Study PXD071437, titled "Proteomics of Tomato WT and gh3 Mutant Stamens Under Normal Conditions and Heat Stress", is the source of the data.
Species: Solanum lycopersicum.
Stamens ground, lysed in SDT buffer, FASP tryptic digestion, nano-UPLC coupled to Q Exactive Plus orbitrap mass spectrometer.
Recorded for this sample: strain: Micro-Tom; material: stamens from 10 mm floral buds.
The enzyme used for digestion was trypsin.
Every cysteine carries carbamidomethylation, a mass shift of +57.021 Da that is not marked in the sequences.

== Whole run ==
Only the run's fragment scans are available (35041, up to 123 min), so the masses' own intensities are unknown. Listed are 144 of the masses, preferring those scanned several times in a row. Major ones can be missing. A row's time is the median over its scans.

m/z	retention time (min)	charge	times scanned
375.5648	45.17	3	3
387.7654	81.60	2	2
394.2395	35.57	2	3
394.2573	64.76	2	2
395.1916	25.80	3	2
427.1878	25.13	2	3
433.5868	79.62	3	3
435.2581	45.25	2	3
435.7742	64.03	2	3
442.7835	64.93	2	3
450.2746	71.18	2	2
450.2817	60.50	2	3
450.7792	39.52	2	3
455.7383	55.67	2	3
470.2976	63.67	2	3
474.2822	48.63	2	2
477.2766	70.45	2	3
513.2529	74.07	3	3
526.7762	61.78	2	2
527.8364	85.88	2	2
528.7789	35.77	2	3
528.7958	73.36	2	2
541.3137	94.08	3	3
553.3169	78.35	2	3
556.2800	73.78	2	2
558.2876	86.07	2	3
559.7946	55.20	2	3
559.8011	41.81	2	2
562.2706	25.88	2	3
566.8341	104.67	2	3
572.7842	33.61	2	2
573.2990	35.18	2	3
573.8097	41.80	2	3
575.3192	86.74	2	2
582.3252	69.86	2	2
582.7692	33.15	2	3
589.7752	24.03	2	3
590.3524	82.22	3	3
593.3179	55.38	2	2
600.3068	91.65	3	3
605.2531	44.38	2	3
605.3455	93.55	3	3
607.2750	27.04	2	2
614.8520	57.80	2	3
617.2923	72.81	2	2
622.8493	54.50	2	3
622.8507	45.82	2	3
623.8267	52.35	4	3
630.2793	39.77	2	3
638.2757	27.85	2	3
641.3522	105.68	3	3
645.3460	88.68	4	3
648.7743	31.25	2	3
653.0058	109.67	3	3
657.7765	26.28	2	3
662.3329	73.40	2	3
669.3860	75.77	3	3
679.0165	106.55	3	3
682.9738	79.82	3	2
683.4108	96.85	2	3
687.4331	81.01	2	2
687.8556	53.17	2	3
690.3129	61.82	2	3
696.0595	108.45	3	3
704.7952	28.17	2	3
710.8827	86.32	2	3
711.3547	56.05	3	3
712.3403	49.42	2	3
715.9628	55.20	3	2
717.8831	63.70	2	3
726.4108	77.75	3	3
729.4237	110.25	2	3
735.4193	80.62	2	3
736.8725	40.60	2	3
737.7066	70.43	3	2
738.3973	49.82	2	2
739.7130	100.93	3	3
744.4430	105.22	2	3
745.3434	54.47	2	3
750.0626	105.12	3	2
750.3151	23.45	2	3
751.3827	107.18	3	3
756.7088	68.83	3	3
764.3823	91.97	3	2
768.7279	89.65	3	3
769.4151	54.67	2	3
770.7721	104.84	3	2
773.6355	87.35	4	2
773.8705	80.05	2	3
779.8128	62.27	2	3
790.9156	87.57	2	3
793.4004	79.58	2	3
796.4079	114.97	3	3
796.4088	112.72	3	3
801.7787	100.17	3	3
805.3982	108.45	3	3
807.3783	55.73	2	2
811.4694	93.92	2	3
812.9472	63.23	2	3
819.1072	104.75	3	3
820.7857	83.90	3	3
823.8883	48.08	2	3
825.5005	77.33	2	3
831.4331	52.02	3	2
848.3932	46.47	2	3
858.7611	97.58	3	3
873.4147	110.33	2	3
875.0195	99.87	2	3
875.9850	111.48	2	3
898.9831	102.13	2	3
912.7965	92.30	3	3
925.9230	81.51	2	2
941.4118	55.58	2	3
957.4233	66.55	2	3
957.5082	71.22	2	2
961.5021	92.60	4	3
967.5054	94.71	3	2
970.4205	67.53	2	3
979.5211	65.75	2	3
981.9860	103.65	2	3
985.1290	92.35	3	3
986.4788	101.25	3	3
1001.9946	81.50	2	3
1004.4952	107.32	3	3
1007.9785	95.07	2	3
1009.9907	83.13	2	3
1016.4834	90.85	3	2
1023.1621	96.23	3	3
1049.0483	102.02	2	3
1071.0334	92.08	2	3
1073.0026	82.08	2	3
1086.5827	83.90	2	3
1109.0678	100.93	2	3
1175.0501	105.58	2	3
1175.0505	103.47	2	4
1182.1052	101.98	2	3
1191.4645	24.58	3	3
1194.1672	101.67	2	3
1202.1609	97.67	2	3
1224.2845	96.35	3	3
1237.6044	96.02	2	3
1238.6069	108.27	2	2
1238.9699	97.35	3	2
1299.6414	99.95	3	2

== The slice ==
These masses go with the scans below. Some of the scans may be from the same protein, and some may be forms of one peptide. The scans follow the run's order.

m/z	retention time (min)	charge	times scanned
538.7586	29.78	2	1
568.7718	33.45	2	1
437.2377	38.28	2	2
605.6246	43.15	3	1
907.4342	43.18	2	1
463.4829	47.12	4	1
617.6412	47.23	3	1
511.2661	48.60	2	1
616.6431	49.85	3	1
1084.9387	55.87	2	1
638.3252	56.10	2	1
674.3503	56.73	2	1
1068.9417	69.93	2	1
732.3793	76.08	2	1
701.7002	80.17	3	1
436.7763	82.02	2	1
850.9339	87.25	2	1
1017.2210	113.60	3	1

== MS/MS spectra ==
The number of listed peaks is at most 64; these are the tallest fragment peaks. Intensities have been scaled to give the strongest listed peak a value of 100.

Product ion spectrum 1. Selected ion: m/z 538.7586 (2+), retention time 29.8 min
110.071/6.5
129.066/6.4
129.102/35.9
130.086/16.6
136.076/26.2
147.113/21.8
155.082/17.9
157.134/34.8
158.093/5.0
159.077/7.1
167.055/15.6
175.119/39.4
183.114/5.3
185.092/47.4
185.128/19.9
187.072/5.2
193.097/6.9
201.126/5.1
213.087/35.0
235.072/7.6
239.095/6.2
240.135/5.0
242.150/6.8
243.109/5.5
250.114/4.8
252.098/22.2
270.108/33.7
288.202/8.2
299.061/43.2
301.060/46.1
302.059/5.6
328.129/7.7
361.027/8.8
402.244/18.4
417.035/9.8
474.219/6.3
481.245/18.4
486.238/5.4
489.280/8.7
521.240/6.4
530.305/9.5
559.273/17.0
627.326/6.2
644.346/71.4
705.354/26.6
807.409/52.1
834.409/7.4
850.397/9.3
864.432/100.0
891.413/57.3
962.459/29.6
Labelled peaks: 136.076: Y immonium, 155.082: int(PG), 158.093: y1-NH3, 175.119: y1, 185.092: a2, 213.087: b2, 243.109: int(NQ), 252.098: b3-H2O, 270.108: b3, 288.202: y2, 402.244: y3, 481.245: y8^2, 530.305: y4, 627.326: y5-NH3, 644.346: y5, 807.409: y6, 864.432: y7
Assignment: DPGYNQNIR
Est. probability: 99%
Runners-up: none in contention

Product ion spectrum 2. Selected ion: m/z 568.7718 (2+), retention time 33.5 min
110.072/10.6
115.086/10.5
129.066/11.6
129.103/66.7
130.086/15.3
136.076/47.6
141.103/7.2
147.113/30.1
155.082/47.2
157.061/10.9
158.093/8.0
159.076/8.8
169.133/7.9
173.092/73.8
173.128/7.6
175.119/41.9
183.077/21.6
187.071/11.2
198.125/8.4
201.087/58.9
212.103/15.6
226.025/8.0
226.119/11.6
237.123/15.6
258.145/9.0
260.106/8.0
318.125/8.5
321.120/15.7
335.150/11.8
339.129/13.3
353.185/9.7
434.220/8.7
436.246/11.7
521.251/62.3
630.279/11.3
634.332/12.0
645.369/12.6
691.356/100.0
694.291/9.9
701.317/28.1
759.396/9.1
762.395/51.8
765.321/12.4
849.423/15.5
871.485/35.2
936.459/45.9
Labelled peaks: 129.066: int(AG), 158.093: y1-NH3, 159.076: int(AS), 173.092: a2, 175.119: y1, 183.077: b2-H2O, 201.087: b2, 258.145: int(GLS), 260.106: int(VC), 318.125: y2-NH3, 335.150: y2, 434.220: y3, 521.251: y4, 634.332: y5, 691.356: y6, 762.395: y7, 849.423: y8, 936.459: y9
Assignment: EASSAGLSVCR
Est. probability: 99%
Runners-up: none in contention

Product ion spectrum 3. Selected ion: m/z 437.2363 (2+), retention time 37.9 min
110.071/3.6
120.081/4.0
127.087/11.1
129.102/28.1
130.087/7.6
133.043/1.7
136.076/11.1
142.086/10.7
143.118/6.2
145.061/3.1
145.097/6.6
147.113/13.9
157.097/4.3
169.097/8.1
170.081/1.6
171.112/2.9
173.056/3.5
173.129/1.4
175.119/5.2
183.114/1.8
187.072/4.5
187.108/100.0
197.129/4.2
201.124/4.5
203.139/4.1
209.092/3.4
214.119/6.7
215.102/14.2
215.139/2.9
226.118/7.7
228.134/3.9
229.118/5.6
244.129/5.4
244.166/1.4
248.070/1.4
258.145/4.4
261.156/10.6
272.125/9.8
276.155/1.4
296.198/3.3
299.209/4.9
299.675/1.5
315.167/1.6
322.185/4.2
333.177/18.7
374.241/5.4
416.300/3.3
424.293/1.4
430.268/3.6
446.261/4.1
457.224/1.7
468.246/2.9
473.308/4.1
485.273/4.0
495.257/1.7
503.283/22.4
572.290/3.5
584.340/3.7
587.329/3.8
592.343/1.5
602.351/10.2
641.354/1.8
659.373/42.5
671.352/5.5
Labelled peaks: 129.102: y1-H2O, 130.087: y1-NH3, 143.118: int(GI-CO), 147.113: y1, 157.097: int(VG), 171.112: int(GI), 187.072: int(GE), 187.108: a2, 214.119: int(GVG), 215.102: b2, 228.134: int(GIG), 244.129: a3, 258.145: y2-H2O, 272.125: b3, 276.155: y2, 315.167: y3-H2O, 333.177: y3, 446.261: y4, 485.273: y5-H2O, 503.283: y5, 584.340: y6-H2O, 602.351: y6, 659.373: y7
Assignment: DVGVGIGEK
Est. probability: 99%
Runners-up: none in contention

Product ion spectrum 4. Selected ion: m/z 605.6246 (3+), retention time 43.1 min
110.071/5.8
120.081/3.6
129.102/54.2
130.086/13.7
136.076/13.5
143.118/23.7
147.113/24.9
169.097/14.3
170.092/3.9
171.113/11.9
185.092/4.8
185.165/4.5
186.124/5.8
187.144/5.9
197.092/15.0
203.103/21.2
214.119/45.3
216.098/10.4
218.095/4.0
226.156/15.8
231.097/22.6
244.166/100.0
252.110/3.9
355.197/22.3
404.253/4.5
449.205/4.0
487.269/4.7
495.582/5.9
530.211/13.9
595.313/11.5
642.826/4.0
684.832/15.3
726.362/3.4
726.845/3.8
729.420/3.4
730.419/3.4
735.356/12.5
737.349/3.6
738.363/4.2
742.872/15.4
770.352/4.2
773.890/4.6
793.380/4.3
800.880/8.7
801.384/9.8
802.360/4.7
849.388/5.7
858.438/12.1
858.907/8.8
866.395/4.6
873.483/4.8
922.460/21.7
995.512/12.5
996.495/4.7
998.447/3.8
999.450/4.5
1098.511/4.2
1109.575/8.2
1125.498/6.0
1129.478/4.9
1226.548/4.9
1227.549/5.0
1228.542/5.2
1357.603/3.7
Labelled peaks: 110.071: H immonium, 129.102: y1-H2O, 130.086: y1-NH3, 147.113: y1, 186.124: a2, 197.092: b2-NH3, 203.103: int(ET-CO), 214.119: b2, 226.156: y2-H2O, 231.097: int(ET), 244.166: y2, 252.110: int(NH), 355.197: y3-H2O, 684.832: y12^2, 726.845: y13-NH3^2, 729.420: y7, 730.419: y7 isotope, 735.356: y13^2, 800.880: y14^2, 801.384: y14^2 isotope, 849.388: y15-NH3^2, 995.512: y9
Assignment: VNMTCVNHETGVVEPK as its M+1 isotope
Est. probability: 99%
Runners-up: none in contention

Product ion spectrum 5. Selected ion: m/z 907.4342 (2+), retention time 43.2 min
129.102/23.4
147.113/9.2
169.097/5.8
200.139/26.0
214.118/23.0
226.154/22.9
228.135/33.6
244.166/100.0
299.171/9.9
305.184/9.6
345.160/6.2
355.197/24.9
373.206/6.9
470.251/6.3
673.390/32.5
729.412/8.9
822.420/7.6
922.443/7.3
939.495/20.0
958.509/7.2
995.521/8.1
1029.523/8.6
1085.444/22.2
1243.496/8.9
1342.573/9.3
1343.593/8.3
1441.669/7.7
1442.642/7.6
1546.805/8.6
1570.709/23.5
Labelled peaks: 129.102: y1-H2O, 147.113: y1, 214.118: b2, 226.154: y2-H2O, 244.166: y2, 345.160: b3, 355.197: y3-H2O, 373.206: y3, 729.412: y7, 995.521: y9, 1085.444: b9, 1243.496: b11, 1342.573: b12, 1441.669: b13, 1570.709: b14
Assignment: VNMTCVNHETGVVEPK
Est. probability: 99%
Runners-up: none in contention

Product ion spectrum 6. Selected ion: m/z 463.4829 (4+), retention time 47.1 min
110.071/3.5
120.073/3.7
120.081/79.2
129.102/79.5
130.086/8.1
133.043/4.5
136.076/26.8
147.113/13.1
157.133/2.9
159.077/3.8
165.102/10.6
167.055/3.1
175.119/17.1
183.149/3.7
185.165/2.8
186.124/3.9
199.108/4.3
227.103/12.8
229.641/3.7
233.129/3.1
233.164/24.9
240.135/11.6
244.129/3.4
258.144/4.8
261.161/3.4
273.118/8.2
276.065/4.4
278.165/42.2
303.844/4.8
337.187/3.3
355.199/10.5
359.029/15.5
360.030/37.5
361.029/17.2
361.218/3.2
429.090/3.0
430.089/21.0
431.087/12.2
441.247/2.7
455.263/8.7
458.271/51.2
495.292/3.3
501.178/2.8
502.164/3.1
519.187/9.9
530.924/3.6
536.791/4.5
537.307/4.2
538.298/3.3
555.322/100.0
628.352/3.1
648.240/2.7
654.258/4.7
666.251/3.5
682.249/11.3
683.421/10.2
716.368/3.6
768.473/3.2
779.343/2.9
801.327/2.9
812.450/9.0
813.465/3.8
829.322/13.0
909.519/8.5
Labelled peaks: 120.081: F immonium, 133.043: C(cam) immonium, 136.076: Y immonium, 175.119: y1, 199.108: int(PE-CO), 227.103: int(PE), 229.641: y4^2, 233.164: a2, 240.135: int(EK-H2O), 244.129: int(DK), 258.144: int(EK), 261.161: b2, 276.065: int(CD), 278.165: y5^2, 303.844: y8^3, 337.187: int(PEK-H2O), 355.199: int(PEK), 361.218: y3, 441.247: y4-NH3, 455.263: y8^2, 458.271: y4, 519.187: int(CDKD), 530.924: y13^3, 536.791: y9^2, 537.307: y5-H2O, 538.298: y5-NH3, 555.322: y5, 683.421: y6, 779.343: b6, 812.450: y7, 909.519: y8
Assignment: LFCDKDYPEKPPSVR
Est. probability: 99%
Runners-up: none in contention

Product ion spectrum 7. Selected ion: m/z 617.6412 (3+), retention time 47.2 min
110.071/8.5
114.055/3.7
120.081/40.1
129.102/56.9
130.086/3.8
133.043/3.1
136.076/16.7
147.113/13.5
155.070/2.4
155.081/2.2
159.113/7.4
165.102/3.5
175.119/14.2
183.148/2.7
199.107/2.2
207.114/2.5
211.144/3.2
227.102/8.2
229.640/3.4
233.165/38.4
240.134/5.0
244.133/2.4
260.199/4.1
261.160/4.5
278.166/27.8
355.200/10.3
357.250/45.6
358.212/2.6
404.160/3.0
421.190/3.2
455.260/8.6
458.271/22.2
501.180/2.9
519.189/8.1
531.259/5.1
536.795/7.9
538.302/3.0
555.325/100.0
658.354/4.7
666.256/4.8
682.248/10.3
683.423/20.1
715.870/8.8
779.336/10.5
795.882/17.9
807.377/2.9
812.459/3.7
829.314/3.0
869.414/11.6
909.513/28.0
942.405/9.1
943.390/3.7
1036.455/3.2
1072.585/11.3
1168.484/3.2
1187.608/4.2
Same neutral mass as scan 6, in a different charge state and at about the same time. Recurring here: that scan's y4^2, y5, y5^2, y6, y7, y8, y8^2 and y9^2.
Labelled peaks: 120.081: F immonium, 133.043: C(cam) immonium, 136.076: Y immonium, 175.119: y1, 199.107: int(PE-CO), 227.102: int(PE), 229.640: y4^2, 233.165: a2, 261.160: b2, 278.166: y5^2, 355.200: int(PEK), 404.160: int(CDK), 421.190: b3, 455.260: y8^2, 458.271: y4, 519.189: int(CDKD), 536.795: y9^2, 538.302: y5-NH3, 555.325: y5, 658.354: y11^2, 683.423: y6, 715.870: y12^2, 779.336: b6, 795.882: y13^2, 812.459: y7, 869.414: y14^2, 909.513: y8, 942.405: b7, 1072.585: y9, 1168.484: b9, 1187.608: y10
Assignment: LFCDKDYPEKPPSVR
Est. probability: 99%
Runners-up: none in contention

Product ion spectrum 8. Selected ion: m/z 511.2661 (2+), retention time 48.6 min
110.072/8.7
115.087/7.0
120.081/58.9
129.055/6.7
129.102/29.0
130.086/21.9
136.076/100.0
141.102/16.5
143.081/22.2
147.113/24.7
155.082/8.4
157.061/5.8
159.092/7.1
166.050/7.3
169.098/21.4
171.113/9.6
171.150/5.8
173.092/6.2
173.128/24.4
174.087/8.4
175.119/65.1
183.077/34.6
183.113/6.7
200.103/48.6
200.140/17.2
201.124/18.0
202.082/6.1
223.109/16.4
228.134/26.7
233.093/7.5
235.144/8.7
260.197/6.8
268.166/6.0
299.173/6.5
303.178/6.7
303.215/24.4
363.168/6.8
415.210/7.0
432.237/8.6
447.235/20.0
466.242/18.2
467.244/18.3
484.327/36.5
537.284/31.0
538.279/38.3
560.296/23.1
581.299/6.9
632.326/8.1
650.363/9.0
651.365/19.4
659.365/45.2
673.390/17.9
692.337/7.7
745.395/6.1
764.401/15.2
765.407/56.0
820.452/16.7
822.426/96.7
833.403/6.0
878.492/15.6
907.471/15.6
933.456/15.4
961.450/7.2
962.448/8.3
Labelled peaks: 136.076: Y immonium, 159.092: W immonium, 175.119: y1, 183.077: b2-NH3, 200.103: b2, 363.168: b3, 415.210: y3-NH3, 432.237: y3, 560.296: y4, 659.365: y5, 822.426: y6, 933.456: y7-NH3
Assignment: AQYVQWAR
Est. probability: 85%
Runners-up: none in contention

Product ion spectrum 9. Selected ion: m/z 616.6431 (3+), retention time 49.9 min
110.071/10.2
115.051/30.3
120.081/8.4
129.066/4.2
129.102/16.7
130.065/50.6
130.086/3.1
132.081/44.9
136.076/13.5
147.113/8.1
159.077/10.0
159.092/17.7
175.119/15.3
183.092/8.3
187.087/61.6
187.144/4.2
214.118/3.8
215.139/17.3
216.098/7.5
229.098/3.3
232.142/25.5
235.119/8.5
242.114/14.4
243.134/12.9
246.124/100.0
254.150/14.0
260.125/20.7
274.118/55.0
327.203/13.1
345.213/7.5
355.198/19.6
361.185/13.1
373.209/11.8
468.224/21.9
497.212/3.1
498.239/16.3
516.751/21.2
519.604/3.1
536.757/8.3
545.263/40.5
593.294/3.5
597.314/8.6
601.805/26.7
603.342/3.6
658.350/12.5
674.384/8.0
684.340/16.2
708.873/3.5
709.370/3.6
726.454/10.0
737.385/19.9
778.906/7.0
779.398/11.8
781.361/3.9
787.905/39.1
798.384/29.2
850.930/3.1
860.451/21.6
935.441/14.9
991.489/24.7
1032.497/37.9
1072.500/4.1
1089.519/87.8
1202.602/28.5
Labelled peaks: 110.071: H immonium, 159.077: int(TG), 159.092: W immonium, 175.119: y1, 187.144: int(TI-CO), 215.139: int(TI), 232.142: y2, 235.119: int(PH), 242.114: int(TGT-H2O), 246.124: a2, 260.125: int(TGT), 274.118: b2, 361.185: y3, 373.209: int(TGTI), 468.224: y8^2, 498.239: y4, 516.751: y9^2, 536.757: y10-NH3^2, 545.263: y10^2, 593.294: y11-NH3^2, 597.314: y5, 601.805: y11^2, 658.350: y12^2, 684.340: y6, 708.873: y13^2, 709.370: y13^2 isotope, 737.385: y14^2, 778.906: y15-H2O^2, 779.398: y15-NH3^2, 781.361: y7-NH3, 787.905: y15^2, 798.384: y7, 935.441: y8, 1032.497: y9, 1072.500: y10-NH3, 1089.519: y10, 1202.602: y11
Assignment: SWTGTIIGPHNSVHEGR
Est. probability: 99%
Runners-up: none in contention

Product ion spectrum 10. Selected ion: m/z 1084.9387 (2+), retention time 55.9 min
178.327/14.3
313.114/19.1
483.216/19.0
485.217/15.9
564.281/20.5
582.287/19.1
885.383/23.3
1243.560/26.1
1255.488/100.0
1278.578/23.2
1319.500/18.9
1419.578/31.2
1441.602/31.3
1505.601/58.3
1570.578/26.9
Labelled peaks: 483.216: b6-H2O, 485.217: y3, 582.287: b7-H2O, 885.383: y7, 1255.488: y11-CH4SO, 1319.500: y11
Assignment: GIGDGTVSYGM[+15.9949]DDGDDIYM[+15.9949]R
Est. probability: 60%
Runners-up: none in contention

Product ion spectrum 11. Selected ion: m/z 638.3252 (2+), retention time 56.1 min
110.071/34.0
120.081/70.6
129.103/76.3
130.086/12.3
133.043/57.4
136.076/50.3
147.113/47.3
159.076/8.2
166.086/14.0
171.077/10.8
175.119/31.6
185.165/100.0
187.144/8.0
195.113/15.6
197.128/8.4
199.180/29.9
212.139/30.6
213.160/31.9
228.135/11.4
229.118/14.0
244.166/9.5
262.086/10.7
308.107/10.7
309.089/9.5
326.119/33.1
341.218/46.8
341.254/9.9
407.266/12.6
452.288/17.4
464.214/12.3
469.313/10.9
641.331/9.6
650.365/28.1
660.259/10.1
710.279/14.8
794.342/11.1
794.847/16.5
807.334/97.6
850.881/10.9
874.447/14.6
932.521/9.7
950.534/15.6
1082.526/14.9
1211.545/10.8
Labelled peaks: 120.081: F immonium, 133.043: C(cam) immonium, 166.086: y1, 308.107: y2-H2O, 326.119: y2, 341.218: int(LVQ), 341.254: b3, 452.288: b4-NH3, 469.313: b4, 710.279: y6, 807.334: y7, 932.521: b9-H2O, 950.534: b9
Assignment: KLVQPPEGTCF
Est. probability: 99%
Runners-up: none in contention

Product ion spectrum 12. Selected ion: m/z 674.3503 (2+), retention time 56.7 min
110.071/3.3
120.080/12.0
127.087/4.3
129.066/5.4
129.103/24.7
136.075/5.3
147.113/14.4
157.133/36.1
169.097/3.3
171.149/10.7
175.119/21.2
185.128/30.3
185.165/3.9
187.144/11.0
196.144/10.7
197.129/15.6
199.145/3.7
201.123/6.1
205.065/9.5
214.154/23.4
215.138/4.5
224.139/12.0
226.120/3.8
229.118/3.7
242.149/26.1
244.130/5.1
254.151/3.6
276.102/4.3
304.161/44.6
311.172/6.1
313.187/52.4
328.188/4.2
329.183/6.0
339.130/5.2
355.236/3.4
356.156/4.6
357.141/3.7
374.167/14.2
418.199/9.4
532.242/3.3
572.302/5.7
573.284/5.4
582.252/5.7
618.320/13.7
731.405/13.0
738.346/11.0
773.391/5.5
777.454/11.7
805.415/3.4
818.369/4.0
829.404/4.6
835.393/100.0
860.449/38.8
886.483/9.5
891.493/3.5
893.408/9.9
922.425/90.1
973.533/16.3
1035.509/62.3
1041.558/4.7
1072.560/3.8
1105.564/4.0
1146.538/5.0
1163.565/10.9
Labelled peaks: 136.075: Y immonium, 157.133: a2, 175.119: y1, 185.128: b2, 201.123: int(IS), 214.154: int(LQ-CO), 242.149: int(LQ), 254.151: int(PGV), 304.161: y2, 311.172: int(QIS-H2O), 313.187: b3, 329.183: int(QIS), 355.236: int(LQI), 418.199: y7^2, 532.242: int(PGVYD), 573.284: y10-H2O^2, 582.252: y4, 738.346: y6, 818.369: y7-NH3, 835.393: y7, 922.425: y8, 1035.509: y9, 1146.538: y10-NH3, 1163.565: y10
Assignment: ALQISPGVYDER
Est. probability: 99%
Runners-up: none in contention

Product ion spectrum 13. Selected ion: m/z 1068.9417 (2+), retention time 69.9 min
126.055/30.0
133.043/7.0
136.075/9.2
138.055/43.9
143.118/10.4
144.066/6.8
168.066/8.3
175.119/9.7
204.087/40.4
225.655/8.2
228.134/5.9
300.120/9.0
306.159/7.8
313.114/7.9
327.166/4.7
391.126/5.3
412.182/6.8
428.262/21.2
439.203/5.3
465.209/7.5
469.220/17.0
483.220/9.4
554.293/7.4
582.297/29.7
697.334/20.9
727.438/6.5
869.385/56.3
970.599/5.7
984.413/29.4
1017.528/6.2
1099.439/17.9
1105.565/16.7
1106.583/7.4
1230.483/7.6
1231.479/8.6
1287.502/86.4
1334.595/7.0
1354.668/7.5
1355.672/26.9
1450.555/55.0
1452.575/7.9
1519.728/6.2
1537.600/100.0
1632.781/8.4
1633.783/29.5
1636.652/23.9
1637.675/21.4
Labelled peaks: 136.075: Y immonium, 143.118: a2, 175.119: y1, 228.134: b3, 306.159: y2, 469.220: y3, 483.220: b6-H2O, 582.297: y4, 697.334: y5, 869.385: y7, 984.413: y8, 1099.439: y9, 1230.483: y10, 1231.479: y10 isotope, 1287.502: y11, 1450.555: y12, 1537.600: y13, 1636.652: y14
Assignment: GIGDGTVSYGMDDGDDIYMR
Est. probability: 99%
Runners-up: none in contention

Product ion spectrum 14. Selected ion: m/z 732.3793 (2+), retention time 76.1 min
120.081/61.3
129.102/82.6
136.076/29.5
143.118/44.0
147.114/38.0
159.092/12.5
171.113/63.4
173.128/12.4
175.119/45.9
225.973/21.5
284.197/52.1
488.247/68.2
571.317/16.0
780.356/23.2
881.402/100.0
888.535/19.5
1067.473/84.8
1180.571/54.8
Labelled peaks: 136.076: Y immonium, 143.118: a2, 159.092: W immonium, 171.113: b2, 175.119: y1, 284.197: b3, 488.247: y4, 780.356: y6, 881.402: y7, 1067.473: y8, 1180.571: y9
Assignment: AVILWTYEPSER
Est. probability: 99%
Runners-up: none in contention

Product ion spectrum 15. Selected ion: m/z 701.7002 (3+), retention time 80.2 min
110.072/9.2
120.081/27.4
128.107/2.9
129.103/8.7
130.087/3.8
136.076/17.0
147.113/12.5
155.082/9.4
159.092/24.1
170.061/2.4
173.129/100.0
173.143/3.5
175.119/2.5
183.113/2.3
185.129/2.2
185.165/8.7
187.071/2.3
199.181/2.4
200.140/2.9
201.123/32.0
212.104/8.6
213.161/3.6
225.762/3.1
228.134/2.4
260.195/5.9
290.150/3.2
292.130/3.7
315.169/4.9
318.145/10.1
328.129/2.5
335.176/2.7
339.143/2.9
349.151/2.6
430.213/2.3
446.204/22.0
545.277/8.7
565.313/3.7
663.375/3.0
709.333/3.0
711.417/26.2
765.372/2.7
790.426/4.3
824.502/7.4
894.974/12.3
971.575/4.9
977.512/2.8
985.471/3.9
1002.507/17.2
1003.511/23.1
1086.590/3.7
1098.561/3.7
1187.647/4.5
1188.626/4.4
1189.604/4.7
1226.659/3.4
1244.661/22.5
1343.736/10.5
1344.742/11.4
Labelled peaks: 110.072: H immonium, 120.081: F immonium, 129.103: y1-H2O, 130.087: y1-NH3, 136.076: Y immonium, 147.113: y1, 155.082: int(PG), 173.129: a2, 183.113: b2-H2O, 200.140: int(IN-CO), 201.123: b2, 212.104: int(NP), 228.134: int(IN), 260.195: y2, 292.130: int(YQ), 315.169: b3, 318.145: int(PGY), 339.143: int(SNH), 349.151: int(GYQ), 446.204: int(PGYQ), 545.277: int(PGYQV), 663.375: y12-H2O^2, 711.417: y6, 824.502: y7, 894.974: y16^2, 971.575: y8, 1086.590: y9, 1187.647: y10, 1226.659: y11-H2O, 1244.661: y11, 1343.736: y12, 1344.742: y12 isotope
Assignment: SINPGYQVGTDFISNHLIK
Est. probability: 99%
Runners-up: none in contention

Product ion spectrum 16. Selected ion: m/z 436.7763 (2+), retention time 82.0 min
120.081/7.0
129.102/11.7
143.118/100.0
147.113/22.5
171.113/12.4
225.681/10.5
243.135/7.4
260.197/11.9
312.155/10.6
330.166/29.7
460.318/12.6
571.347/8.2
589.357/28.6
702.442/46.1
Labelled peaks: 129.102: y1-H2O, 143.118: a2, 147.113: y1, 171.113: b2, 243.135: int(LE), 260.197: y2, 312.155: int(LES-H2O), 330.166: int(LES), 460.318: y4, 571.347: y5-H2O, 589.357: y5, 702.442: y6
Assignment: GLLESILK
Est. probability: 99%
Runners-up: none in contention

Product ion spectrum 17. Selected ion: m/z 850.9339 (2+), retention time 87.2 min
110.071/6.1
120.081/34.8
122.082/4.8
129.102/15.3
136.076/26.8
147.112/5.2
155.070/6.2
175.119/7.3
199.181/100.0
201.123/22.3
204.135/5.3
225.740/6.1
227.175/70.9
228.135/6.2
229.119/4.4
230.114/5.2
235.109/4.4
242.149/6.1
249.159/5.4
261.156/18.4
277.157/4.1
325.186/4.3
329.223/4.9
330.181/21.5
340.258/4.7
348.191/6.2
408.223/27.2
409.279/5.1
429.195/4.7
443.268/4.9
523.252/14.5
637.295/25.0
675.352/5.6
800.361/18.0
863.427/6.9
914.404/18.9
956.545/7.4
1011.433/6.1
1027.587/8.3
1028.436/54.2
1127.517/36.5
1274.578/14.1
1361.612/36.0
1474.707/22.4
Labelled peaks: 120.081: F immonium, 129.102: y1-H2O, 136.076: Y immonium, 147.112: y1, 199.181: a2, 201.123: int(LS), 204.135: y2, 227.175: b2, 235.109: int(SF), 261.156: y3, 330.181: int(LSF-H2O), 340.258: b3, 348.191: int(LSF), 408.223: y4, 409.279: b4-H2O, 523.252: y5, 637.295: y6, 800.361: y7, 914.404: y8, 1011.433: y9-NH3, 1028.436: y9, 1127.517: y10, 1274.578: y11, 1361.612: y12, 1474.707: y13
Assignment: LILSFVNNYNDFGGK
Est. probability: 99%
Runners-up: none in contention

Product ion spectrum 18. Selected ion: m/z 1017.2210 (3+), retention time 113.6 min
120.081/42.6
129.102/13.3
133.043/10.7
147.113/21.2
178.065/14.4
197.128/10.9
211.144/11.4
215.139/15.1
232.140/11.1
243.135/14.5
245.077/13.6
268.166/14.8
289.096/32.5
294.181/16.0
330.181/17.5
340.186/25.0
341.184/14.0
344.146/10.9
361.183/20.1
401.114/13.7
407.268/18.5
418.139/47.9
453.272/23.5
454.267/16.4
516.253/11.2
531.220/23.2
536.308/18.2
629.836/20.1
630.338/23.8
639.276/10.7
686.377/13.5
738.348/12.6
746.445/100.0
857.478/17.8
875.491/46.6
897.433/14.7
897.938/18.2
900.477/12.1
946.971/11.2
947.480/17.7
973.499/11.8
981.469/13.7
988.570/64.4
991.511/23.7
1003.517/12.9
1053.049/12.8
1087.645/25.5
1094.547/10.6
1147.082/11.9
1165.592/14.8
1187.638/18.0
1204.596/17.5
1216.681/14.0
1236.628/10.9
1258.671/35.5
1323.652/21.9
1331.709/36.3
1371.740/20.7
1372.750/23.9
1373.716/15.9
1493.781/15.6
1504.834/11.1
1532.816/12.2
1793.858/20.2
Labelled peaks: nothing assigned
Assignment: no reliable match
Part of the spectrum fits: CQELIDGMVLVANDGISAAIKDVYDEGR, charge 3, m/z 1017.83; its peaks: 232.140: y2, 289.096: b2, 361.183: y3, 418.139: b3, 531.220: b4, 639.276: y5, 981.469: y8, 1094.547: y9, 1165.592: y10, 1236.628: y11, 1323.652: y12, 1793.858: y17

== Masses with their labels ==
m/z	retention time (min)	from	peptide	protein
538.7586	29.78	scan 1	DPGYNQNIR	MAN2
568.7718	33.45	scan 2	EASSAGLSVCR	MAN2
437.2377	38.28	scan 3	DVGVGIGEK	Histone H2B (A0A3Q7GQ88)
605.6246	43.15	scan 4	VNMTCVNHETGVVEPK as its M+1 isotope	Uev1C
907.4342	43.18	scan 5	VNMTCVNHETGVVEPK	Uev1C
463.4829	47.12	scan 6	LFCDKDYPEKPPSVR	Uev1C
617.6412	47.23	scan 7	LFCDKDYPEKPPSVR	Uev1C
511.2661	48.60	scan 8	AQYVQWAR	MAN2
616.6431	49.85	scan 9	SWTGTIIGPHNSVHEGR	Uev1C
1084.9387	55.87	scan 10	GIGDGTVSYGM[+15.9949]DDGDDIYM[+15.9949]R (uncertain)	Uev1C, if the peptide is right
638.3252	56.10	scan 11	KLVQPPEGTCF	Uev1C
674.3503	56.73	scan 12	ALQISPGVYDER	MAN2 (or a close relative)
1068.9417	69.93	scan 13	GIGDGTVSYGMDDGDDIYMR	Uev1C
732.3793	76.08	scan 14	AVILWTYEPSER	Annexin (A0A3Q7EMG3)
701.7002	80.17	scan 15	SINPGYQVGTDFISNHLIK	MAN2
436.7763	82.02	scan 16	GLLESILK	Annexin (A0A3Q7EMG3)
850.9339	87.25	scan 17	LILSFVNNYNDFGGK	MAN2
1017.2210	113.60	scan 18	unknown	-

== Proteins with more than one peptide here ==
- Scans 1, 2, 8, 12, 15 and 17: 6 peptides of Mannan endo-1,4-beta-mannosidase 2 (MAN2, Q9FZ03). These scans cover residues 83-93, 104-115, 134-156, 260-278 and 335-343 of its 414 residues. 1 of the peptides could also come from a close relative.
- Scans 4, 5, 6, 7, 9, 11 and 13: 5 peptides of Ubiquitin-conjugating enzyme E2 variant 1C (Uev1C, A0A3Q7E8N9). These scans cover residues 28-64, 70-84, 89-104 and 136-146 of its 146 residues. Scan 10 may belong here too.
- Scans 14 and 16: 2 peptides of Annexin (LOC101264558, A0A3Q7EMG3). These scans cover residues 82-93 and 235-242 of its 324 residues.